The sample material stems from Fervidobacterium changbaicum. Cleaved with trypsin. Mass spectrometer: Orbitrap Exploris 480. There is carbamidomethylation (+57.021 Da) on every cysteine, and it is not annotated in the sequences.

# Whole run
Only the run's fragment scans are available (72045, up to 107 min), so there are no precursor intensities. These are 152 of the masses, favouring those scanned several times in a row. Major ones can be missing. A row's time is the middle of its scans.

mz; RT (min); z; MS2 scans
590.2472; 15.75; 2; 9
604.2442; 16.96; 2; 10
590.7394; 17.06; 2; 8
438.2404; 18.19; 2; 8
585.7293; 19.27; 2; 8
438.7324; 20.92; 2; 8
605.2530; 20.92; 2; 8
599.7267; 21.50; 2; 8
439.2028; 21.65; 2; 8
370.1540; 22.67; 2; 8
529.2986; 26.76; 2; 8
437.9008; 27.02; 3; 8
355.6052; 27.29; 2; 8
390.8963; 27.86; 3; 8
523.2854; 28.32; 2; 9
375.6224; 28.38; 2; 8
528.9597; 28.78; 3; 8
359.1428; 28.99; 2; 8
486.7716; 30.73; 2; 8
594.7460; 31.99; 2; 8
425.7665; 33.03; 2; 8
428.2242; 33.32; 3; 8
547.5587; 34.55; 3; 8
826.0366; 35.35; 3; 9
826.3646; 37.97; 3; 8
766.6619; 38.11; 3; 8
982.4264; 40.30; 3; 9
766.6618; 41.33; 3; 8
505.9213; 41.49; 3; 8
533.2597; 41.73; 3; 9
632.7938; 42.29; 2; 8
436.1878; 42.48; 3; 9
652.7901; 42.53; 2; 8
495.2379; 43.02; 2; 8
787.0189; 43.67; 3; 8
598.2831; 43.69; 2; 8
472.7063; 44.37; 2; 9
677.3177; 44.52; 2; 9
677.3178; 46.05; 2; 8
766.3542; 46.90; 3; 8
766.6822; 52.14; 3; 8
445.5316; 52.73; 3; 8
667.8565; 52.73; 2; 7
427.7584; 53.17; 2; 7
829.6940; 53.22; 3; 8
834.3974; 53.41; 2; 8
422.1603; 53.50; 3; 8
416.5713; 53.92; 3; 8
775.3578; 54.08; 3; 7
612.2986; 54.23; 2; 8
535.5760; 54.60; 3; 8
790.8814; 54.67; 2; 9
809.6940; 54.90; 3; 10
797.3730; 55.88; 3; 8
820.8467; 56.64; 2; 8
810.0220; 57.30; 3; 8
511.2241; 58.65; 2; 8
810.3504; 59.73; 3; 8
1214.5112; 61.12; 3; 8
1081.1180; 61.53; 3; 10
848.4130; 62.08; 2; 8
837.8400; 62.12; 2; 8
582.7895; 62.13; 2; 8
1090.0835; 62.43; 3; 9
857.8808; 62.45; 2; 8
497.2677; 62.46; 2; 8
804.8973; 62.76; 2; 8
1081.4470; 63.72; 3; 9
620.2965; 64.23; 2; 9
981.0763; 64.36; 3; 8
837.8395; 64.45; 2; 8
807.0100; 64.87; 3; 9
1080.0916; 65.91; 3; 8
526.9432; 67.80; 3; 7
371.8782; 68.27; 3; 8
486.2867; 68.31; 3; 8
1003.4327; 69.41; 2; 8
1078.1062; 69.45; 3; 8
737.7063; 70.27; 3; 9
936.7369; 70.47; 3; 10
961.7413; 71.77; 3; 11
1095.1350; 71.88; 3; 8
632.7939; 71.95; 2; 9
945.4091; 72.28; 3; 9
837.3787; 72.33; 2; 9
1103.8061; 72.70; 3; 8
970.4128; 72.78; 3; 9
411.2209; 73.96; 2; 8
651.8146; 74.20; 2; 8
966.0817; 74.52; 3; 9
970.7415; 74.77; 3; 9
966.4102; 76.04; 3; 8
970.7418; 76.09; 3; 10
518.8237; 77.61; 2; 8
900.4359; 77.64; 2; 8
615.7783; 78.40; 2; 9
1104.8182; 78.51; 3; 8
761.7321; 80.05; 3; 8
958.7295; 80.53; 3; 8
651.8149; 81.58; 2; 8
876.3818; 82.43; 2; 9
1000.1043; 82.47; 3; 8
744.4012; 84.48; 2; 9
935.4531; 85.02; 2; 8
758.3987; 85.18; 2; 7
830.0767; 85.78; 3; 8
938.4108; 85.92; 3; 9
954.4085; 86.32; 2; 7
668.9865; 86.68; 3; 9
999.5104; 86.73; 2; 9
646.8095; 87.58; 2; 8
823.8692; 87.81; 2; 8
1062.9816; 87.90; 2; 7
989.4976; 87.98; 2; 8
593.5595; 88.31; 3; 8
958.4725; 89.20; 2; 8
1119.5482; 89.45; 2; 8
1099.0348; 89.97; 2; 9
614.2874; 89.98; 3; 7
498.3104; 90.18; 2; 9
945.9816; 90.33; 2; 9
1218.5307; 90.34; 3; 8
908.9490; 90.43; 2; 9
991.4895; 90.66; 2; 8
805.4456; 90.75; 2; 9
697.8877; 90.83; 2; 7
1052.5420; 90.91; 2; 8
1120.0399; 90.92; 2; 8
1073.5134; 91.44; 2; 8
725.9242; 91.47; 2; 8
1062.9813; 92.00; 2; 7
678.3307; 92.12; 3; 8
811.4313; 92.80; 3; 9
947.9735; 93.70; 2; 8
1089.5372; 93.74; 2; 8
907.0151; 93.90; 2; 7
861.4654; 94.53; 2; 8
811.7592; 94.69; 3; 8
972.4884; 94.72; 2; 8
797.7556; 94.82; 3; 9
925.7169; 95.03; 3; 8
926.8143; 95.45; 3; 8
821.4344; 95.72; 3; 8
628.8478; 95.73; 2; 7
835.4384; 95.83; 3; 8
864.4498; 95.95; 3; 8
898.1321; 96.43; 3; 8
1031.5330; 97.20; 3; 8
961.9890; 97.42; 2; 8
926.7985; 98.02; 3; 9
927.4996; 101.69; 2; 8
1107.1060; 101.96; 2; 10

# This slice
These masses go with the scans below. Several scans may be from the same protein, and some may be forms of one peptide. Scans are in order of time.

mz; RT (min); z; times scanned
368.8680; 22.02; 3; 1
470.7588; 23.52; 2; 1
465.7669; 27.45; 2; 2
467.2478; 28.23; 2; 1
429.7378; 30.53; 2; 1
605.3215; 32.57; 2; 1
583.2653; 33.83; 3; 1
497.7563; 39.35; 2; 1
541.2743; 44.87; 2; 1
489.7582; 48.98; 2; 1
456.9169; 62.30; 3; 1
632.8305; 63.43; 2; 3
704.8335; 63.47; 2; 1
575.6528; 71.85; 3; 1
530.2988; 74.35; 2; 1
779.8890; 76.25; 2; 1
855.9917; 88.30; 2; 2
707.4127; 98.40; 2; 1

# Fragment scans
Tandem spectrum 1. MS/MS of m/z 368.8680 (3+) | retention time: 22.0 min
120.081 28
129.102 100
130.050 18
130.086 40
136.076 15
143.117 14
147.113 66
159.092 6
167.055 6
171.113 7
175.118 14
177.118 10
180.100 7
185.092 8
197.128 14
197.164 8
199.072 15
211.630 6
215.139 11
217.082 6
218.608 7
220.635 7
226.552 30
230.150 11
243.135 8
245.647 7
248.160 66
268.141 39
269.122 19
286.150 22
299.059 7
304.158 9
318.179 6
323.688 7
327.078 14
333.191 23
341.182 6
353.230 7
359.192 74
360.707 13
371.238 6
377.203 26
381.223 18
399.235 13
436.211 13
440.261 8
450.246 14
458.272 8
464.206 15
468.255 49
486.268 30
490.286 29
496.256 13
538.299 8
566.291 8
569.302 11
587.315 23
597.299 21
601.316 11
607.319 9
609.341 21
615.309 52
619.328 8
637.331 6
Marked peaks:
  147.11 y1 +K
  248.16 y2 +T
  377.20 y3 +E
  490.29 y4 +L
  245.65 y4^2+
  619.33 y5 +E
  286.15 b2 +ER
  399.24 b3 +L
  486.27 b4 +S
  615.31 b5 +E
  129.10 y1-H2O
  130.09 y1-NH3
  230.15 y2-H2O
  359.19 y3-H2O
  180.10 y3-H2O^2+
  601.32 y5-H2O
  268.14 b2-H2O
  269.12 b2-NH3
  381.22 b3-H2O
  468.26 b4-H2O
  597.30 b5-H2O
  371.24 a3
  458.27 a4
  587.32 a5
  199.07 internal-SE-H2O
  215.14 internal-EL-CO
  217.08 internal-SE
  243.14 internal-EL
Suggested sequence: ERLSELETK, 0.99

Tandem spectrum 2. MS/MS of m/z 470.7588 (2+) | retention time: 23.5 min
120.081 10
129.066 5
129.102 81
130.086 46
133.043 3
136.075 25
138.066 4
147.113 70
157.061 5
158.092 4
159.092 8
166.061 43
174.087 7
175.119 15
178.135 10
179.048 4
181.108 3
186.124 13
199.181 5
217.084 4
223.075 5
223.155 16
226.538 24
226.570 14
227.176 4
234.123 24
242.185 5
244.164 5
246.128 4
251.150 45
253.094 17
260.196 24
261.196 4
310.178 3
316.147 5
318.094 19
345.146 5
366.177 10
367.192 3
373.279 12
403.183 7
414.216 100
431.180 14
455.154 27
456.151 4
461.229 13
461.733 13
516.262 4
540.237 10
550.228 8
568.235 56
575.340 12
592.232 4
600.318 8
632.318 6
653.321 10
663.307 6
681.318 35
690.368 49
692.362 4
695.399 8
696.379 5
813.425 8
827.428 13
Marked peaks:
  147.11 y1 +K
  260.20 y2 +L
  373.28 y3 +I
  575.34 y5 +SD
  690.37 y6 +D
  827.43 y7 +H
  414.22 y7^2+
  251.15 b2 +IH
  366.18 b3 +D
  568.24 b5 +SD
  681.32 b6 +I
  129.10 y1-H2O
  130.09 y1-NH3
  242.19 y2-H2O
  550.23 b5-H2O
  663.31 b6-H2O
  223.16 a2
  540.24 a5
  653.32 a6
  199.18 internal-IL-CO
  227.18 internal-IL
  253.09 internal-HD
  316.15 internal-SDI
  318.09 internal-DSD
  431.18 internal-DSDI
  455.15 internal-HDSD
Suggested sequence: IHDSDILK, 0.99

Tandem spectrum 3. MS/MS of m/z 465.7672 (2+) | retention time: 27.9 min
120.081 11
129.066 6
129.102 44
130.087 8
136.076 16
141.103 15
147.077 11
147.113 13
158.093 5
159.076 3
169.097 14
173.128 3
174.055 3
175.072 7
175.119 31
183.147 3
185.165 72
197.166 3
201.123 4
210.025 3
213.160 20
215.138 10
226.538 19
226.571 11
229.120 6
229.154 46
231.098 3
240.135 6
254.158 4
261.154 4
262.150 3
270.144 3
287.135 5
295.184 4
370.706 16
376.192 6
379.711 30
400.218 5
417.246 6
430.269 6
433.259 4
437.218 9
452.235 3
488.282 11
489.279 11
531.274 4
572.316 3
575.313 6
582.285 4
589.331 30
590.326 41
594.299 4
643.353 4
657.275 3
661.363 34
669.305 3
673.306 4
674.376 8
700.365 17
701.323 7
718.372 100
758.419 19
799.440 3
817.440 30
Marked peaks:
  175.12 y1 +R
  417.25 y3 +IE
  488.28 y4 +A
  589.33 y5 +T
  718.37 y6 +E
  817.44 y7 +V
  213.16 b2 +IV
  158.09 y1-NH3
  287.14 y2-NH3
  400.22 y3-NH3
  700.37 y6-H2O
  185.17 a2
Suggested sequence: IVETAIER, 0.98

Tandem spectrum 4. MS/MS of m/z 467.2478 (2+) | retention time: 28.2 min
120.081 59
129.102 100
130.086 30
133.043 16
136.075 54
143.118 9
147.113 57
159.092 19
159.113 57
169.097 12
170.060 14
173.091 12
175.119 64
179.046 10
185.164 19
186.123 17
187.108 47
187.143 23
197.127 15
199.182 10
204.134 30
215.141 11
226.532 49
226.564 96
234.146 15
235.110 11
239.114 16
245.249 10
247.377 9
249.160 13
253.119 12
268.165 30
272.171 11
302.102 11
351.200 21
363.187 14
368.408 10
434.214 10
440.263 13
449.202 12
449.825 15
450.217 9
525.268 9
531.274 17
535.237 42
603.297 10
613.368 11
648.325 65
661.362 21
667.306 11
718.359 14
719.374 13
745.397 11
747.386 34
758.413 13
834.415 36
Marked peaks:
  147.11 y1 +K
  234.15 y2 +S
  363.19 y3 +E
  535.24 y5 +GD
  648.33 y6 +L
  747.39 y7 +V
  834.42 y8 +S
  187.11 b2 +VS
  129.10 y1-H2O
  130.09 y1-NH3
  169.10 b2-H2O
  268.17 b3-H2O
  159.11 a2
Suggested sequence: VSVLGDESK, 0.99

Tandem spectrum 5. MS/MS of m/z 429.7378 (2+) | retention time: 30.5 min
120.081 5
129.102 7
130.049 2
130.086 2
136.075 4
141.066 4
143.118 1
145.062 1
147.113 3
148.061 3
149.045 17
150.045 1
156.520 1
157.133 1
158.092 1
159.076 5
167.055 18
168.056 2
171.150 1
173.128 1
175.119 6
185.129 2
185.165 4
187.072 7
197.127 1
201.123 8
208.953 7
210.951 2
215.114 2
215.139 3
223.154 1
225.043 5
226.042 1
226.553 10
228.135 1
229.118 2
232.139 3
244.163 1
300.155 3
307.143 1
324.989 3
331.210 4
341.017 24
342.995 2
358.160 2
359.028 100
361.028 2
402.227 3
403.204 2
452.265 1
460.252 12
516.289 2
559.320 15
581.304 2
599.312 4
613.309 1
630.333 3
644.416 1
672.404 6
Marked peaks:
  175.12 y1 +R
  232.14 y2 +G
  331.21 y3 +V
  460.25 y4 +E
  559.32 y5 +V
  672.40 y6 +I
  187.07 b2 +GE
  300.16 b3 +I
  158.09 y1-NH3
  215.11 y2-NH3
  159.08 a2
Suggested sequence: GEIVEVGR, 0.99

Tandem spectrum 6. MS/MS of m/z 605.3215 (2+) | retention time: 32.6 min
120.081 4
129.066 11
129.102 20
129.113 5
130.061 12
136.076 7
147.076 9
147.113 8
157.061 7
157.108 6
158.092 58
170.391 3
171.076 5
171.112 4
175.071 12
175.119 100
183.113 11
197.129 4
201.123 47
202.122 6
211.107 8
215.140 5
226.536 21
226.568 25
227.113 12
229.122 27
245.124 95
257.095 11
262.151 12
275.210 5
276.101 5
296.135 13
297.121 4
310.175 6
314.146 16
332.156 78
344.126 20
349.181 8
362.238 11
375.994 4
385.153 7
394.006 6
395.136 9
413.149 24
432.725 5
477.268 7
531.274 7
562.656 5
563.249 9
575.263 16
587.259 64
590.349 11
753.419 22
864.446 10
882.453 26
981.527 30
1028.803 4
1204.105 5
Marked peaks:
  147.11 y1 +K
  275.21 y2 +K
  362.24 y3 +S
  477.27 y4 +D
  590.35 y5 +L
  753.42 y6 +Y
  882.45 y7 +E
  981.53 y8 +V
  229.12 b2 +EV
  129.10 y1-H2O
  864.45 y7-H2O
  432.73 y7-H2O^2+
  211.11 b2-H2O
  310.18 b3-H2O
  201.12 a2
  136.08 imm. Y
Suggested sequence: EVVEYLDSKK, 0.99

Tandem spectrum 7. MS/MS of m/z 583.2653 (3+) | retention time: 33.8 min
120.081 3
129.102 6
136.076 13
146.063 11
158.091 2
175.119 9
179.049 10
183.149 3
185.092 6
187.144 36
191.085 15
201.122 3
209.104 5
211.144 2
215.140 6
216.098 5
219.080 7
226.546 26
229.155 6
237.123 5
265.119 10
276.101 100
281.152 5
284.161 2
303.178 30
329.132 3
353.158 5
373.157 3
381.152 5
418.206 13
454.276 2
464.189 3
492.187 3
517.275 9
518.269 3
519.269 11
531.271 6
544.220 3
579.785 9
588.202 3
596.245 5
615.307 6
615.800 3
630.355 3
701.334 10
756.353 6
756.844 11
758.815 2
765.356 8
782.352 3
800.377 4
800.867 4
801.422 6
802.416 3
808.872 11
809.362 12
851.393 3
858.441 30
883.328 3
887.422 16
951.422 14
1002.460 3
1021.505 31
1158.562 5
Marked peaks:
  175.12 y1 +R
  303.18 y3 +GA
  418.21 y4 +D
  517.28 y5 +V
  630.36 y6 +L
  801.42 y8 +GN
  858.44 y9 +G
  1021.51 y10 +Y
  1158.56 y11 +H
  579.79 y11^2+
  615.31 y12^2+ +A
  701.33 y14^2+ +GD
  765.36 y15^2+ +Q
  808.87 y16^2+ +S
  219.08 b2 +MS
  158.09 y1-NH3
  756.35 y15-H2O^2+
  756.84 y15-NH3^2+
  191.09 a2
  381.15 internal-GDAH
  136.08 imm. Y
Suggested sequence: MSQGDAHYGGNLVDGAR, 0.99

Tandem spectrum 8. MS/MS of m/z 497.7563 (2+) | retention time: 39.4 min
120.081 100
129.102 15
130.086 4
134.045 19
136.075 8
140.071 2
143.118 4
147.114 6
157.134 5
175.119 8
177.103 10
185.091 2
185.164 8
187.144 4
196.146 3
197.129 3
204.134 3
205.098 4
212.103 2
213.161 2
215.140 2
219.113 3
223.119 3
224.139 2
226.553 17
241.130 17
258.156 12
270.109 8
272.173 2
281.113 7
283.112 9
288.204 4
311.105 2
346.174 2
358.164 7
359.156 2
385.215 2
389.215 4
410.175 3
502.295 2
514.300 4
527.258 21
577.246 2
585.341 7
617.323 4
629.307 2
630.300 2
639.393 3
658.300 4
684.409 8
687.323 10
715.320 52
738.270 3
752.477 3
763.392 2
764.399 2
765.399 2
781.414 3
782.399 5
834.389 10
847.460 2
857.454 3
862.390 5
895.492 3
Marked peaks:
  175.12 y1 +R
  288.20 y2 +L
  514.30 y4 +PE
  585.34 y5 +A
  684.41 y6 +V
  847.46 y7 +Y
  311.11 b2 +M[+15.9949]Y
  410.18 b3 +V
  346.17 b3-CH4SO
  283.11 a2
  136.08 imm. Y
Suggested sequence: M[+15.9949]YVAPELR, 0.90

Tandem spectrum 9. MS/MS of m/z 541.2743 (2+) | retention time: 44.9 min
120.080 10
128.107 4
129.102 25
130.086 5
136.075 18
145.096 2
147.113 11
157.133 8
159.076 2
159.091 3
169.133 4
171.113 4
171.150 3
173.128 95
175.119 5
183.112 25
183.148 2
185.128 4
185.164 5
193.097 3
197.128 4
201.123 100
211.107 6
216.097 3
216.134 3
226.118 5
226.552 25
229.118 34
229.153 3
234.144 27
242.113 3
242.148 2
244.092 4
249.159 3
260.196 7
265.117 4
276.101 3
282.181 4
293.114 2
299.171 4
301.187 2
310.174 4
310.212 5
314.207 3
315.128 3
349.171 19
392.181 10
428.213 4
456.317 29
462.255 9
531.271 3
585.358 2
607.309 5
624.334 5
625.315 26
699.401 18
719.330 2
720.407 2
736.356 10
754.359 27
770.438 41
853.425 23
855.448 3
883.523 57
Against scan 6, the neutral mass is about 128.09 Da lighter. The peaks in common include that scan's b2 and y1. Moved by the same mass: that scan's y3 to 234.14 (y2 here), y4 to 349.17 (y3 here), y5 to 462.26 (y4 here), y6 to 625.32 (y5 here), y7 to 754.36 (y6 here).
Marked peaks:
  147.11 y1 +K
  234.14 y2 +S
  349.17 y3 +D
  462.26 y4 +L
  625.32 y5 +Y
  754.36 y6 +E
  853.43 y7 +V
  229.12 b2 +EV
  129.10 y1-H2O
  130.09 y1-NH3
  216.13 y2-H2O
  607.31 y5-H2O
  736.36 y6-H2O
  211.11 b2-H2O
  310.17 b3-H2O
  201.12 a2
  265.12 internal-EY-CO
  293.11 internal-EY
  392.18 internal-VEY
  136.08 imm. Y
Suggested sequence: EVVEYLDSK, 0.99

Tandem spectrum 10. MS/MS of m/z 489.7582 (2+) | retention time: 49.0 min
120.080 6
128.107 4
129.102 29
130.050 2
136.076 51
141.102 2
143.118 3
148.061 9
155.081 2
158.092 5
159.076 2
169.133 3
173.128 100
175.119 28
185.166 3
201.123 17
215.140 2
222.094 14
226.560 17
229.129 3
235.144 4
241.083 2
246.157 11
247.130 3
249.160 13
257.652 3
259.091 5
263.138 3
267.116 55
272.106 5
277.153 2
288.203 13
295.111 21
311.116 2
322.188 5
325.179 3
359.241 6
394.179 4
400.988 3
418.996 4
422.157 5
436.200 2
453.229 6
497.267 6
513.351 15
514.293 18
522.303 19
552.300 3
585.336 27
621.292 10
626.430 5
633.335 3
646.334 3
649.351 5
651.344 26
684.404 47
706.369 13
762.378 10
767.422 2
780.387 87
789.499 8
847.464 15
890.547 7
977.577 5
Compared with scan 8, the neutral mass is about 16.00 Da lighter. Recurring here: that scan's y1, y2, y4, y5, y6 and y7. Moved by the same mass: scan 8's b2 to 295.11, b3 to 394.18.
Marked peaks:
  175.12 y1 +R
  288.20 y2 +L
  514.29 y4 +PE
  257.65 y4^2+
  585.34 y5 +A
  684.40 y6 +V
  847.46 y7 +Y
  295.11 b2 +MY
  394.18 b3 +V
  158.09 y1-NH3
  497.27 y4-NH3
  267.12 a2
  136.08 imm. Y
Suggested sequence: MYVAPELR, 0.99

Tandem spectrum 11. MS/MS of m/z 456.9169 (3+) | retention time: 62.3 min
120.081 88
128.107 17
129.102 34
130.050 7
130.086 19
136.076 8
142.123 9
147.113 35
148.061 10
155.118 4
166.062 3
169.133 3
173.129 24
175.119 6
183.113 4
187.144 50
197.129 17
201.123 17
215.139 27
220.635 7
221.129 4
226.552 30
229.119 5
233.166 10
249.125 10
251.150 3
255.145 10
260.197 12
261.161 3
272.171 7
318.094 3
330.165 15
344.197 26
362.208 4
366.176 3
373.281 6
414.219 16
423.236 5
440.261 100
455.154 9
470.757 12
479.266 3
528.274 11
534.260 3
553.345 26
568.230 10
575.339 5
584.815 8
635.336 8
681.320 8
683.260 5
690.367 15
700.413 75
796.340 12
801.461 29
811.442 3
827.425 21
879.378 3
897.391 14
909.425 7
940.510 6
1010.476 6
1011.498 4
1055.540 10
Against scan 2, this peptide measures about 428.23 Da heavier. Shared peaks include scan 2's y1, y2, y3, y5, y6, y7 and y7^2+.
Marked peaks:
  147.11 y1 +K
  260.20 y2 +L
  373.28 y3 +I
  187.14 y3^2+
  575.34 y5 +SD
  690.37 y6 +D
  827.43 y7 +H
  414.22 y7^2+
  940.51 y8 +I
  470.76 y8^2+
  1055.54 y9 +D
  528.27 y9^2+
  584.82 y10^2+ +L
  635.34 y11^2+ +T
  201.12 b2 +VT
  129.10 y1-H2O
  130.09 y1-NH3
  183.11 b2-H2O
  173.13 a2
  318.09 internal-DSD
  330.17 internal-TLD
  366.18 internal-DIH
  455.15 internal-HDSD
Suggested sequence: VTLDIHDSDILK, 0.99
Likely interfering peptide: ITFLPAPR (2+), giving y1 175.12, b2 215.14, y2 272.17, b3 362.21, y4 440.26, y5 553.35, y6 700.41, y7 801.46

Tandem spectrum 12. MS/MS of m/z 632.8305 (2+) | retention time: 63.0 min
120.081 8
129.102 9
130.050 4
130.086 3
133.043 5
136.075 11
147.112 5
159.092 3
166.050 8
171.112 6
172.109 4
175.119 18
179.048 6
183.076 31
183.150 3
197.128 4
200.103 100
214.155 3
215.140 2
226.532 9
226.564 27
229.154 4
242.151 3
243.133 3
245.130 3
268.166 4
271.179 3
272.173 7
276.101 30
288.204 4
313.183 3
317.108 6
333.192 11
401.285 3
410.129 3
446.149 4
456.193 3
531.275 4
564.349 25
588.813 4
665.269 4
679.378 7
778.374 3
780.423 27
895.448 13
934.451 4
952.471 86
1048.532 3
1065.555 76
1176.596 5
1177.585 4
Marked peaks:
  175.12 y1 +R
  288.20 y2 +L
  401.29 y3 +L
  564.35 y4 +Y
  679.38 y5 +D
  780.42 y6 +T
  895.45 y7 +D
  952.47 y8 +G
  1065.56 y9 +I
  200.10 b2 +AQ
  313.18 b3 +I
  271.18 y2-NH3
  1048.53 y9-NH3
  1176.60 y10-NH3
  183.08 b2-NH3
  172.11 a2
  171.11 internal-IG
  214.16 internal-QI-CO
  242.15 internal-QI
  136.08 imm. Y
Suggested sequence: AQIGDTDYLLR, 0.99

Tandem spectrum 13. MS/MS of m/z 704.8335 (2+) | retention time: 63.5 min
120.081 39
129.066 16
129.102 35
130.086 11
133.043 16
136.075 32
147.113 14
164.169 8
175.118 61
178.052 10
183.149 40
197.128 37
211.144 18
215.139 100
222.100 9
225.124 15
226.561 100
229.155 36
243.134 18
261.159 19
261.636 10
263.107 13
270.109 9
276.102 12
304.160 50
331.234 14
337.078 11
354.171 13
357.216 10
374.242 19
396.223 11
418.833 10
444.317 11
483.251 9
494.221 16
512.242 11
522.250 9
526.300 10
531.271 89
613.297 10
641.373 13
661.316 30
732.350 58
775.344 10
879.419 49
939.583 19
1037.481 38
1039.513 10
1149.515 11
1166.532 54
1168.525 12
Marked peaks:
  175.12 y1 +R
  304.16 y2 +E
  661.32 y5 +ELD
  732.35 y6 +A
  879.42 y7 +F
  1037.48 y9 +GT
  1166.53 y10 +E
  243.13 b2 +EI
  1149.52 y10-NH3
  225.12 b2-H2O
  354.17 b3-H2O
  215.14 a2
  120.08 imm. F
Suggested sequence: EIEGTFAELDER, 0.99

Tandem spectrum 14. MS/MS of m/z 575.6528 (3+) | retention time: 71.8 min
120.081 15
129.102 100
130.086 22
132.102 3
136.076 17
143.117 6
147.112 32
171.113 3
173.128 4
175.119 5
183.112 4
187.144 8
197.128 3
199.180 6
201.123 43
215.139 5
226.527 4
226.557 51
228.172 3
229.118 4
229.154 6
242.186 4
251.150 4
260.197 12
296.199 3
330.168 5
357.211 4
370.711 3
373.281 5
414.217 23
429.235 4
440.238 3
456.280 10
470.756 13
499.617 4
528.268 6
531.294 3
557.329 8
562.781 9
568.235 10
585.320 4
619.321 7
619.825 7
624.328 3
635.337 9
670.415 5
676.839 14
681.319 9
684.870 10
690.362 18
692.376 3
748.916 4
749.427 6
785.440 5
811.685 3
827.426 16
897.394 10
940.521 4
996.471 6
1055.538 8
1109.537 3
Relative to scan 11, this peptide measures about 356.21 Da heavier. The peaks in common include that scan's y6, y7, y7^2+, y8, y8^2+, y9, y9^2+ and y11^2+. Shifted by that mass: that scan's b2 to 557.33 (b5 here).
Marked peaks:
  147.11 y1 +K
  260.20 y2 +L
  373.28 y3 +I
  187.14 y3^2+
  690.36 y6 +DSD
  827.43 y7 +H
  414.22 y7^2+
  940.52 y8 +I
  470.76 y8^2+
  1055.54 y9 +D
  528.27 y9^2+
  635.34 y11^2+ +TL
  684.87 y12^2+ +V
  748.92 y13^2+ +K
  499.62 y13^3+
  229.12 b2 +DL
  357.21 b3 +K
  456.28 b4 +V
  557.33 b5 +T
  670.42 b6 +L
  785.44 b7 +D
  619.32 b11^2+
  676.84 b12^2+ +D
  129.10 y1-H2O
  130.09 y1-NH3
  242.19 y2-H2O
  201.12 a2
  197.13 internal-TL-H2O
  215.14 internal-TL
  228.17 internal-KV
  251.15 internal-IH
  330.17 internal-TLD
  429.24 internal-VTLD
  619.83 b11^2+ 13C
Suggested sequence: DLKVTLDIHDSDILK, 0.65; alternatively DIKVTLDIHDSDILK, 0.30
Mass alone cannot separate the I and L versions.

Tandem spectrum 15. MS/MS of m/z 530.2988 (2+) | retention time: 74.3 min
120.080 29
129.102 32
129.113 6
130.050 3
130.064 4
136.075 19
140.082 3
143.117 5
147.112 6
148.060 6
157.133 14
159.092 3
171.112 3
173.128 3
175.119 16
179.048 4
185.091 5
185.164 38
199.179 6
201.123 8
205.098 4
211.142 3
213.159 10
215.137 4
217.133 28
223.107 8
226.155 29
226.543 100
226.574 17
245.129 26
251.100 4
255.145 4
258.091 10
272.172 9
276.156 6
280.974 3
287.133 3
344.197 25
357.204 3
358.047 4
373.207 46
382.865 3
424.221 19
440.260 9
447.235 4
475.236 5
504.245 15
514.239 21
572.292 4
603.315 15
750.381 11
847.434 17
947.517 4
Marked peaks:
  148.06 y1 +E
  276.16 y2 +K
  373.21 y3 +P
  504.25 y4 +M
  603.32 y5 +V
  750.38 y6 +F
  847.43 y7 +P
  424.22 y7^2+
  213.16 b2 +VL
  130.05 y1-H2O
  185.16 a2
  344.20 internal-PFV
  475.24 internal-PFVM
  572.29 internal-PFVMP
  120.08 imm. F
Suggested sequence: VLPFVMPKE, 0.99

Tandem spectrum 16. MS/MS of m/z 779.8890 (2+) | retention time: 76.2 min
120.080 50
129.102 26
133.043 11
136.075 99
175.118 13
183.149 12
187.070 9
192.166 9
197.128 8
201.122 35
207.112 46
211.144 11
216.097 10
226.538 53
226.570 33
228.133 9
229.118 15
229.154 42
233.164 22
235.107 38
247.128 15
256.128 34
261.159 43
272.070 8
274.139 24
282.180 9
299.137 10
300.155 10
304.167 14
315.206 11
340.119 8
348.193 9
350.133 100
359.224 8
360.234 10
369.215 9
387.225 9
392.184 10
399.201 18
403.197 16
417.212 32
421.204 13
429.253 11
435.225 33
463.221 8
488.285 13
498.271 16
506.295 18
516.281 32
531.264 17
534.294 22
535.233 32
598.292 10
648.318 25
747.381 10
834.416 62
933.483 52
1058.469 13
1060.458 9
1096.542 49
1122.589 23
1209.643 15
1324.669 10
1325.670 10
Compared with scan 4, this peptide measures about 625.28 Da heavier. Shared peaks include that scan's y5, y6, y7 and y8.
Marked peaks:
  535.23 y5
  648.32 y6 +L
  747.38 y7 +V
  834.42 y8 +S
  933.48 y9 +V
  1096.54 y10 +Y
  1209.64 y11 +I
  1324.67 y12 +D
  235.11 b2 +YA
  350.13 b3 +D
  463.22 b4 +I
  129.10 y1-H2O
  207.11 a2
  435.23 a4
  300.16 internal-ADI
  136.08 imm. Y
  1325.67 y12 13C
Suggested sequence: YADIYVSVLGDESK, 0.99

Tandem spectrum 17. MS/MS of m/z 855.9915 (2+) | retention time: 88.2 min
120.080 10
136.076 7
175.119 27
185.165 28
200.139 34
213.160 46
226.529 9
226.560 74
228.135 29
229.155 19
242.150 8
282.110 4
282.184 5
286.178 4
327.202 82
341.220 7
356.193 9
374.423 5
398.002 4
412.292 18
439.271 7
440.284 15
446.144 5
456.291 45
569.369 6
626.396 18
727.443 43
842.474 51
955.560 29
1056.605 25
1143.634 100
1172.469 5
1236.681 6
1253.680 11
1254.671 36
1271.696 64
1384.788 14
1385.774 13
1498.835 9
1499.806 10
Marked peaks:
  175.12 y1 +R
  456.29 y4 +PAI
  569.37 y5 +L
  626.40 y6 +G
  727.44 y7 +T
  842.47 y8 +D
  955.56 y9 +I
  1056.61 y10 +T
  1143.63 y11 +S
  1271.70 y12 +Q
  1384.79 y13 +I
  1498.84 y14 +N
  213.16 b2 +VL
  327.20 b3 +N
  440.28 b4 +I
  439.27 y4-NH3
  1253.68 y12-H2O
  1254.67 y12-NH3
  185.17 a2
  412.29 a4
  200.14 internal-LN-CO
  228.14 internal-LN
  242.15 internal-IQ
  341.22 internal-LNI
  356.19 internal-NIQ
Suggested sequence: VLNIQSTIDTGLPAIR, 0.70; alternatively VLNIQSTIDTGLPALR, 0.25
Mass alone cannot separate the I and L versions.

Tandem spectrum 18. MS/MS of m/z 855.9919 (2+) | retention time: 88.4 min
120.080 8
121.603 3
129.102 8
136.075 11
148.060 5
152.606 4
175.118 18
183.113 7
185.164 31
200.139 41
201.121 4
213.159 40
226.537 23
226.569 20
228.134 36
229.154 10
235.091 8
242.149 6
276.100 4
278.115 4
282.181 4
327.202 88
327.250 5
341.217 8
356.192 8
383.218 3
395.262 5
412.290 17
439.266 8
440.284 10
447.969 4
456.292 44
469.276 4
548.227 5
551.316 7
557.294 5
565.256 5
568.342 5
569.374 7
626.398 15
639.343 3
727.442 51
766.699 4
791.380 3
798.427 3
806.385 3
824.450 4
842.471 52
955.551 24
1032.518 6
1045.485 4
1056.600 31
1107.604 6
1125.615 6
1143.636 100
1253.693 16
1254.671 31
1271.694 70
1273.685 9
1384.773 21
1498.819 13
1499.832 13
Marked peaks:
  175.12 y1 +R
  456.29 y4 +PAI
  569.37 y5 +L
  626.40 y6 +G
  727.44 y7 +T
  842.47 y8 +D
  955.55 y9 +I
  1056.60 y10 +T
  1143.64 y11 +S
  1271.69 y12 +Q
  1384.77 y13 +I
  1498.82 y14 +N
  213.16 b2 +VL
  327.20 b3 +N
  440.28 b4 +I
  568.34 b5 +Q
  439.27 y4-NH3
  824.45 y8-H2O
  469.28 y9-H2O^2+
  1125.62 y11-H2O
  1253.69 y12-H2O
  1254.67 y12-NH3
  551.32 b5-NH3
  185.16 a2
  412.29 a4
  200.14 internal-LN-CO
  228.13 internal-LN
  242.15 internal-IQ
  282.18 internal-LPA
  341.22 internal-LNI
  356.19 internal-NIQ
  395.26 internal-LPAI
  1499.83 y14 13C
Suggested sequence: VLNIQSTIDTGLPAIR, 0.70; alternatively VLNIQSTIDTGLPALR, 0.25
Mass alone cannot separate the I and L versions.

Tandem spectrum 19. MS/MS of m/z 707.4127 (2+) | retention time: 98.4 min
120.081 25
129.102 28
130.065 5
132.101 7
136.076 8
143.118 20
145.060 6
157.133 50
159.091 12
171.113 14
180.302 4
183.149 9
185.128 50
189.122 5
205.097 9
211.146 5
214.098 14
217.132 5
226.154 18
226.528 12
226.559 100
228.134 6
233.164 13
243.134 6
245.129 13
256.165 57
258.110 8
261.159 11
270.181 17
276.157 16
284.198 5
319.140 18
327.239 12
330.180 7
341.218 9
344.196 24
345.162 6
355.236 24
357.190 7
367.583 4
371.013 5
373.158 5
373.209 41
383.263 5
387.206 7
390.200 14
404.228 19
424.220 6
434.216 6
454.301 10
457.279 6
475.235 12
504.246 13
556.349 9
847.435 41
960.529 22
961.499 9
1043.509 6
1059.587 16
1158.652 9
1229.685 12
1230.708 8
Relative to scan 15, the neutral mass is about 354.23 Da heavier. The peaks in common include that scan's y2, y3, y4, y7 and y7^2+.
Marked peaks:
  276.16 y2 +KE
  373.21 y3 +P
  504.25 y4 +M
  847.44 y7 +PFV
  424.22 y7^2+
  960.53 y8 +L
  1059.59 y9 +V
  1158.65 y10 +V
  1229.69 y11 +A
  185.13 b2 +AI
  256.17 b3 +A
  355.24 b4 +V
  454.30 b5 +V
  157.13 a2
  327.24 a4
  143.12 internal-AV-CO
  171.11 internal-AV
  183.15 internal-LP-CO
  211.15 internal-LP
  217.13 internal-PF-CO
  226.15 internal-PK
  245.13 internal-PF
  270.18 internal-AVV
  284.20 internal-IAV
  344.20 internal-PFV
  383.26 internal-IAVV
  457.28 internal-VLPF
  475.24 internal-PFVM
  120.08 imm. F
Suggested sequence: AIAVVLPFVMPKE, 0.99

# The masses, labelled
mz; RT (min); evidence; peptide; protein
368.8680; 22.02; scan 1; ERLSELETK; Uncharacterized protein (A0ABX5QTR5)
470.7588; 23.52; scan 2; IHDSDILK; Uncharacterized protein (A0ABX5QTR5)
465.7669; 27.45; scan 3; IVETAIER; khpB
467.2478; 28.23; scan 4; VSVLGDESK; rbfA
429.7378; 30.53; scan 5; GEIVEVGR; 3-aminobutyryl-CoA ammonia lyase (A0ABX5QUC0)
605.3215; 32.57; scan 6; EVVEYLDSKK; rbfA
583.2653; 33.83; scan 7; MSQGDAHYGGNLVDGAR; 3-aminobutyryl-CoA ammonia lyase (A0ABX5QUC0)
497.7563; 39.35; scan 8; M[+15.9949]YVAPELR; rbfA
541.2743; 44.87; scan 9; EVVEYLDSK; rbfA
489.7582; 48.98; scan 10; MYVAPELR; rbfA
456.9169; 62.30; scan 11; VTLDIHDSDILK; Uncharacterized protein (A0ABX5QTR5)
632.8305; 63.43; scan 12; AQIGDTDYLLR; Uncharacterized protein (A0ABX5QTR5)
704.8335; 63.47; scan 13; EIEGTFAELDER; Uncharacterized protein (A0ABX5QTR5)
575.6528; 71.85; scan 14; DLKVTLDIHDSDILK (I or L uncertain); Uncharacterized protein (A0ABX5QTR5)
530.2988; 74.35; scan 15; VLPFVMPKE; Uncharacterized protein (A0ABX5QTR5)
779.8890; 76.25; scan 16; YADIYVSVLGDESK; rbfA
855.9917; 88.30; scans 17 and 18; VLNIQSTIDTGLPAIR (I or L uncertain); Uncharacterized protein (A0ABX5QTR5)
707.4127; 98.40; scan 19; AIAVVLPFVMPKE; Uncharacterized protein (A0ABX5QTR5)

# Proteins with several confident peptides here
- Scans 1, 2, 11, 12, 13, 14, 15, 17, 18 and 19: 9 peptides of Uncharacterized protein (CBS1_07115, A0ABX5QTR5). These scans cover residues 97-131, 177-191, 276-286 and 348-360 of its 360 residues.
- Scans 4, 6, 8, 9, 10 and 16: 5 peptides of Ribosome-binding factor A (rbfA, A0ABX5QU89). These scans cover residues 50-63, 66-75 and 88-95 of its 125 residues.
- Scans 5 and 7: 2 peptides of 3-aminobutyryl-CoA ammonia lyase (CBS1_00045, A0ABX5QUC0). These scans cover residues 12-28 and 73-80 of its 133 residues.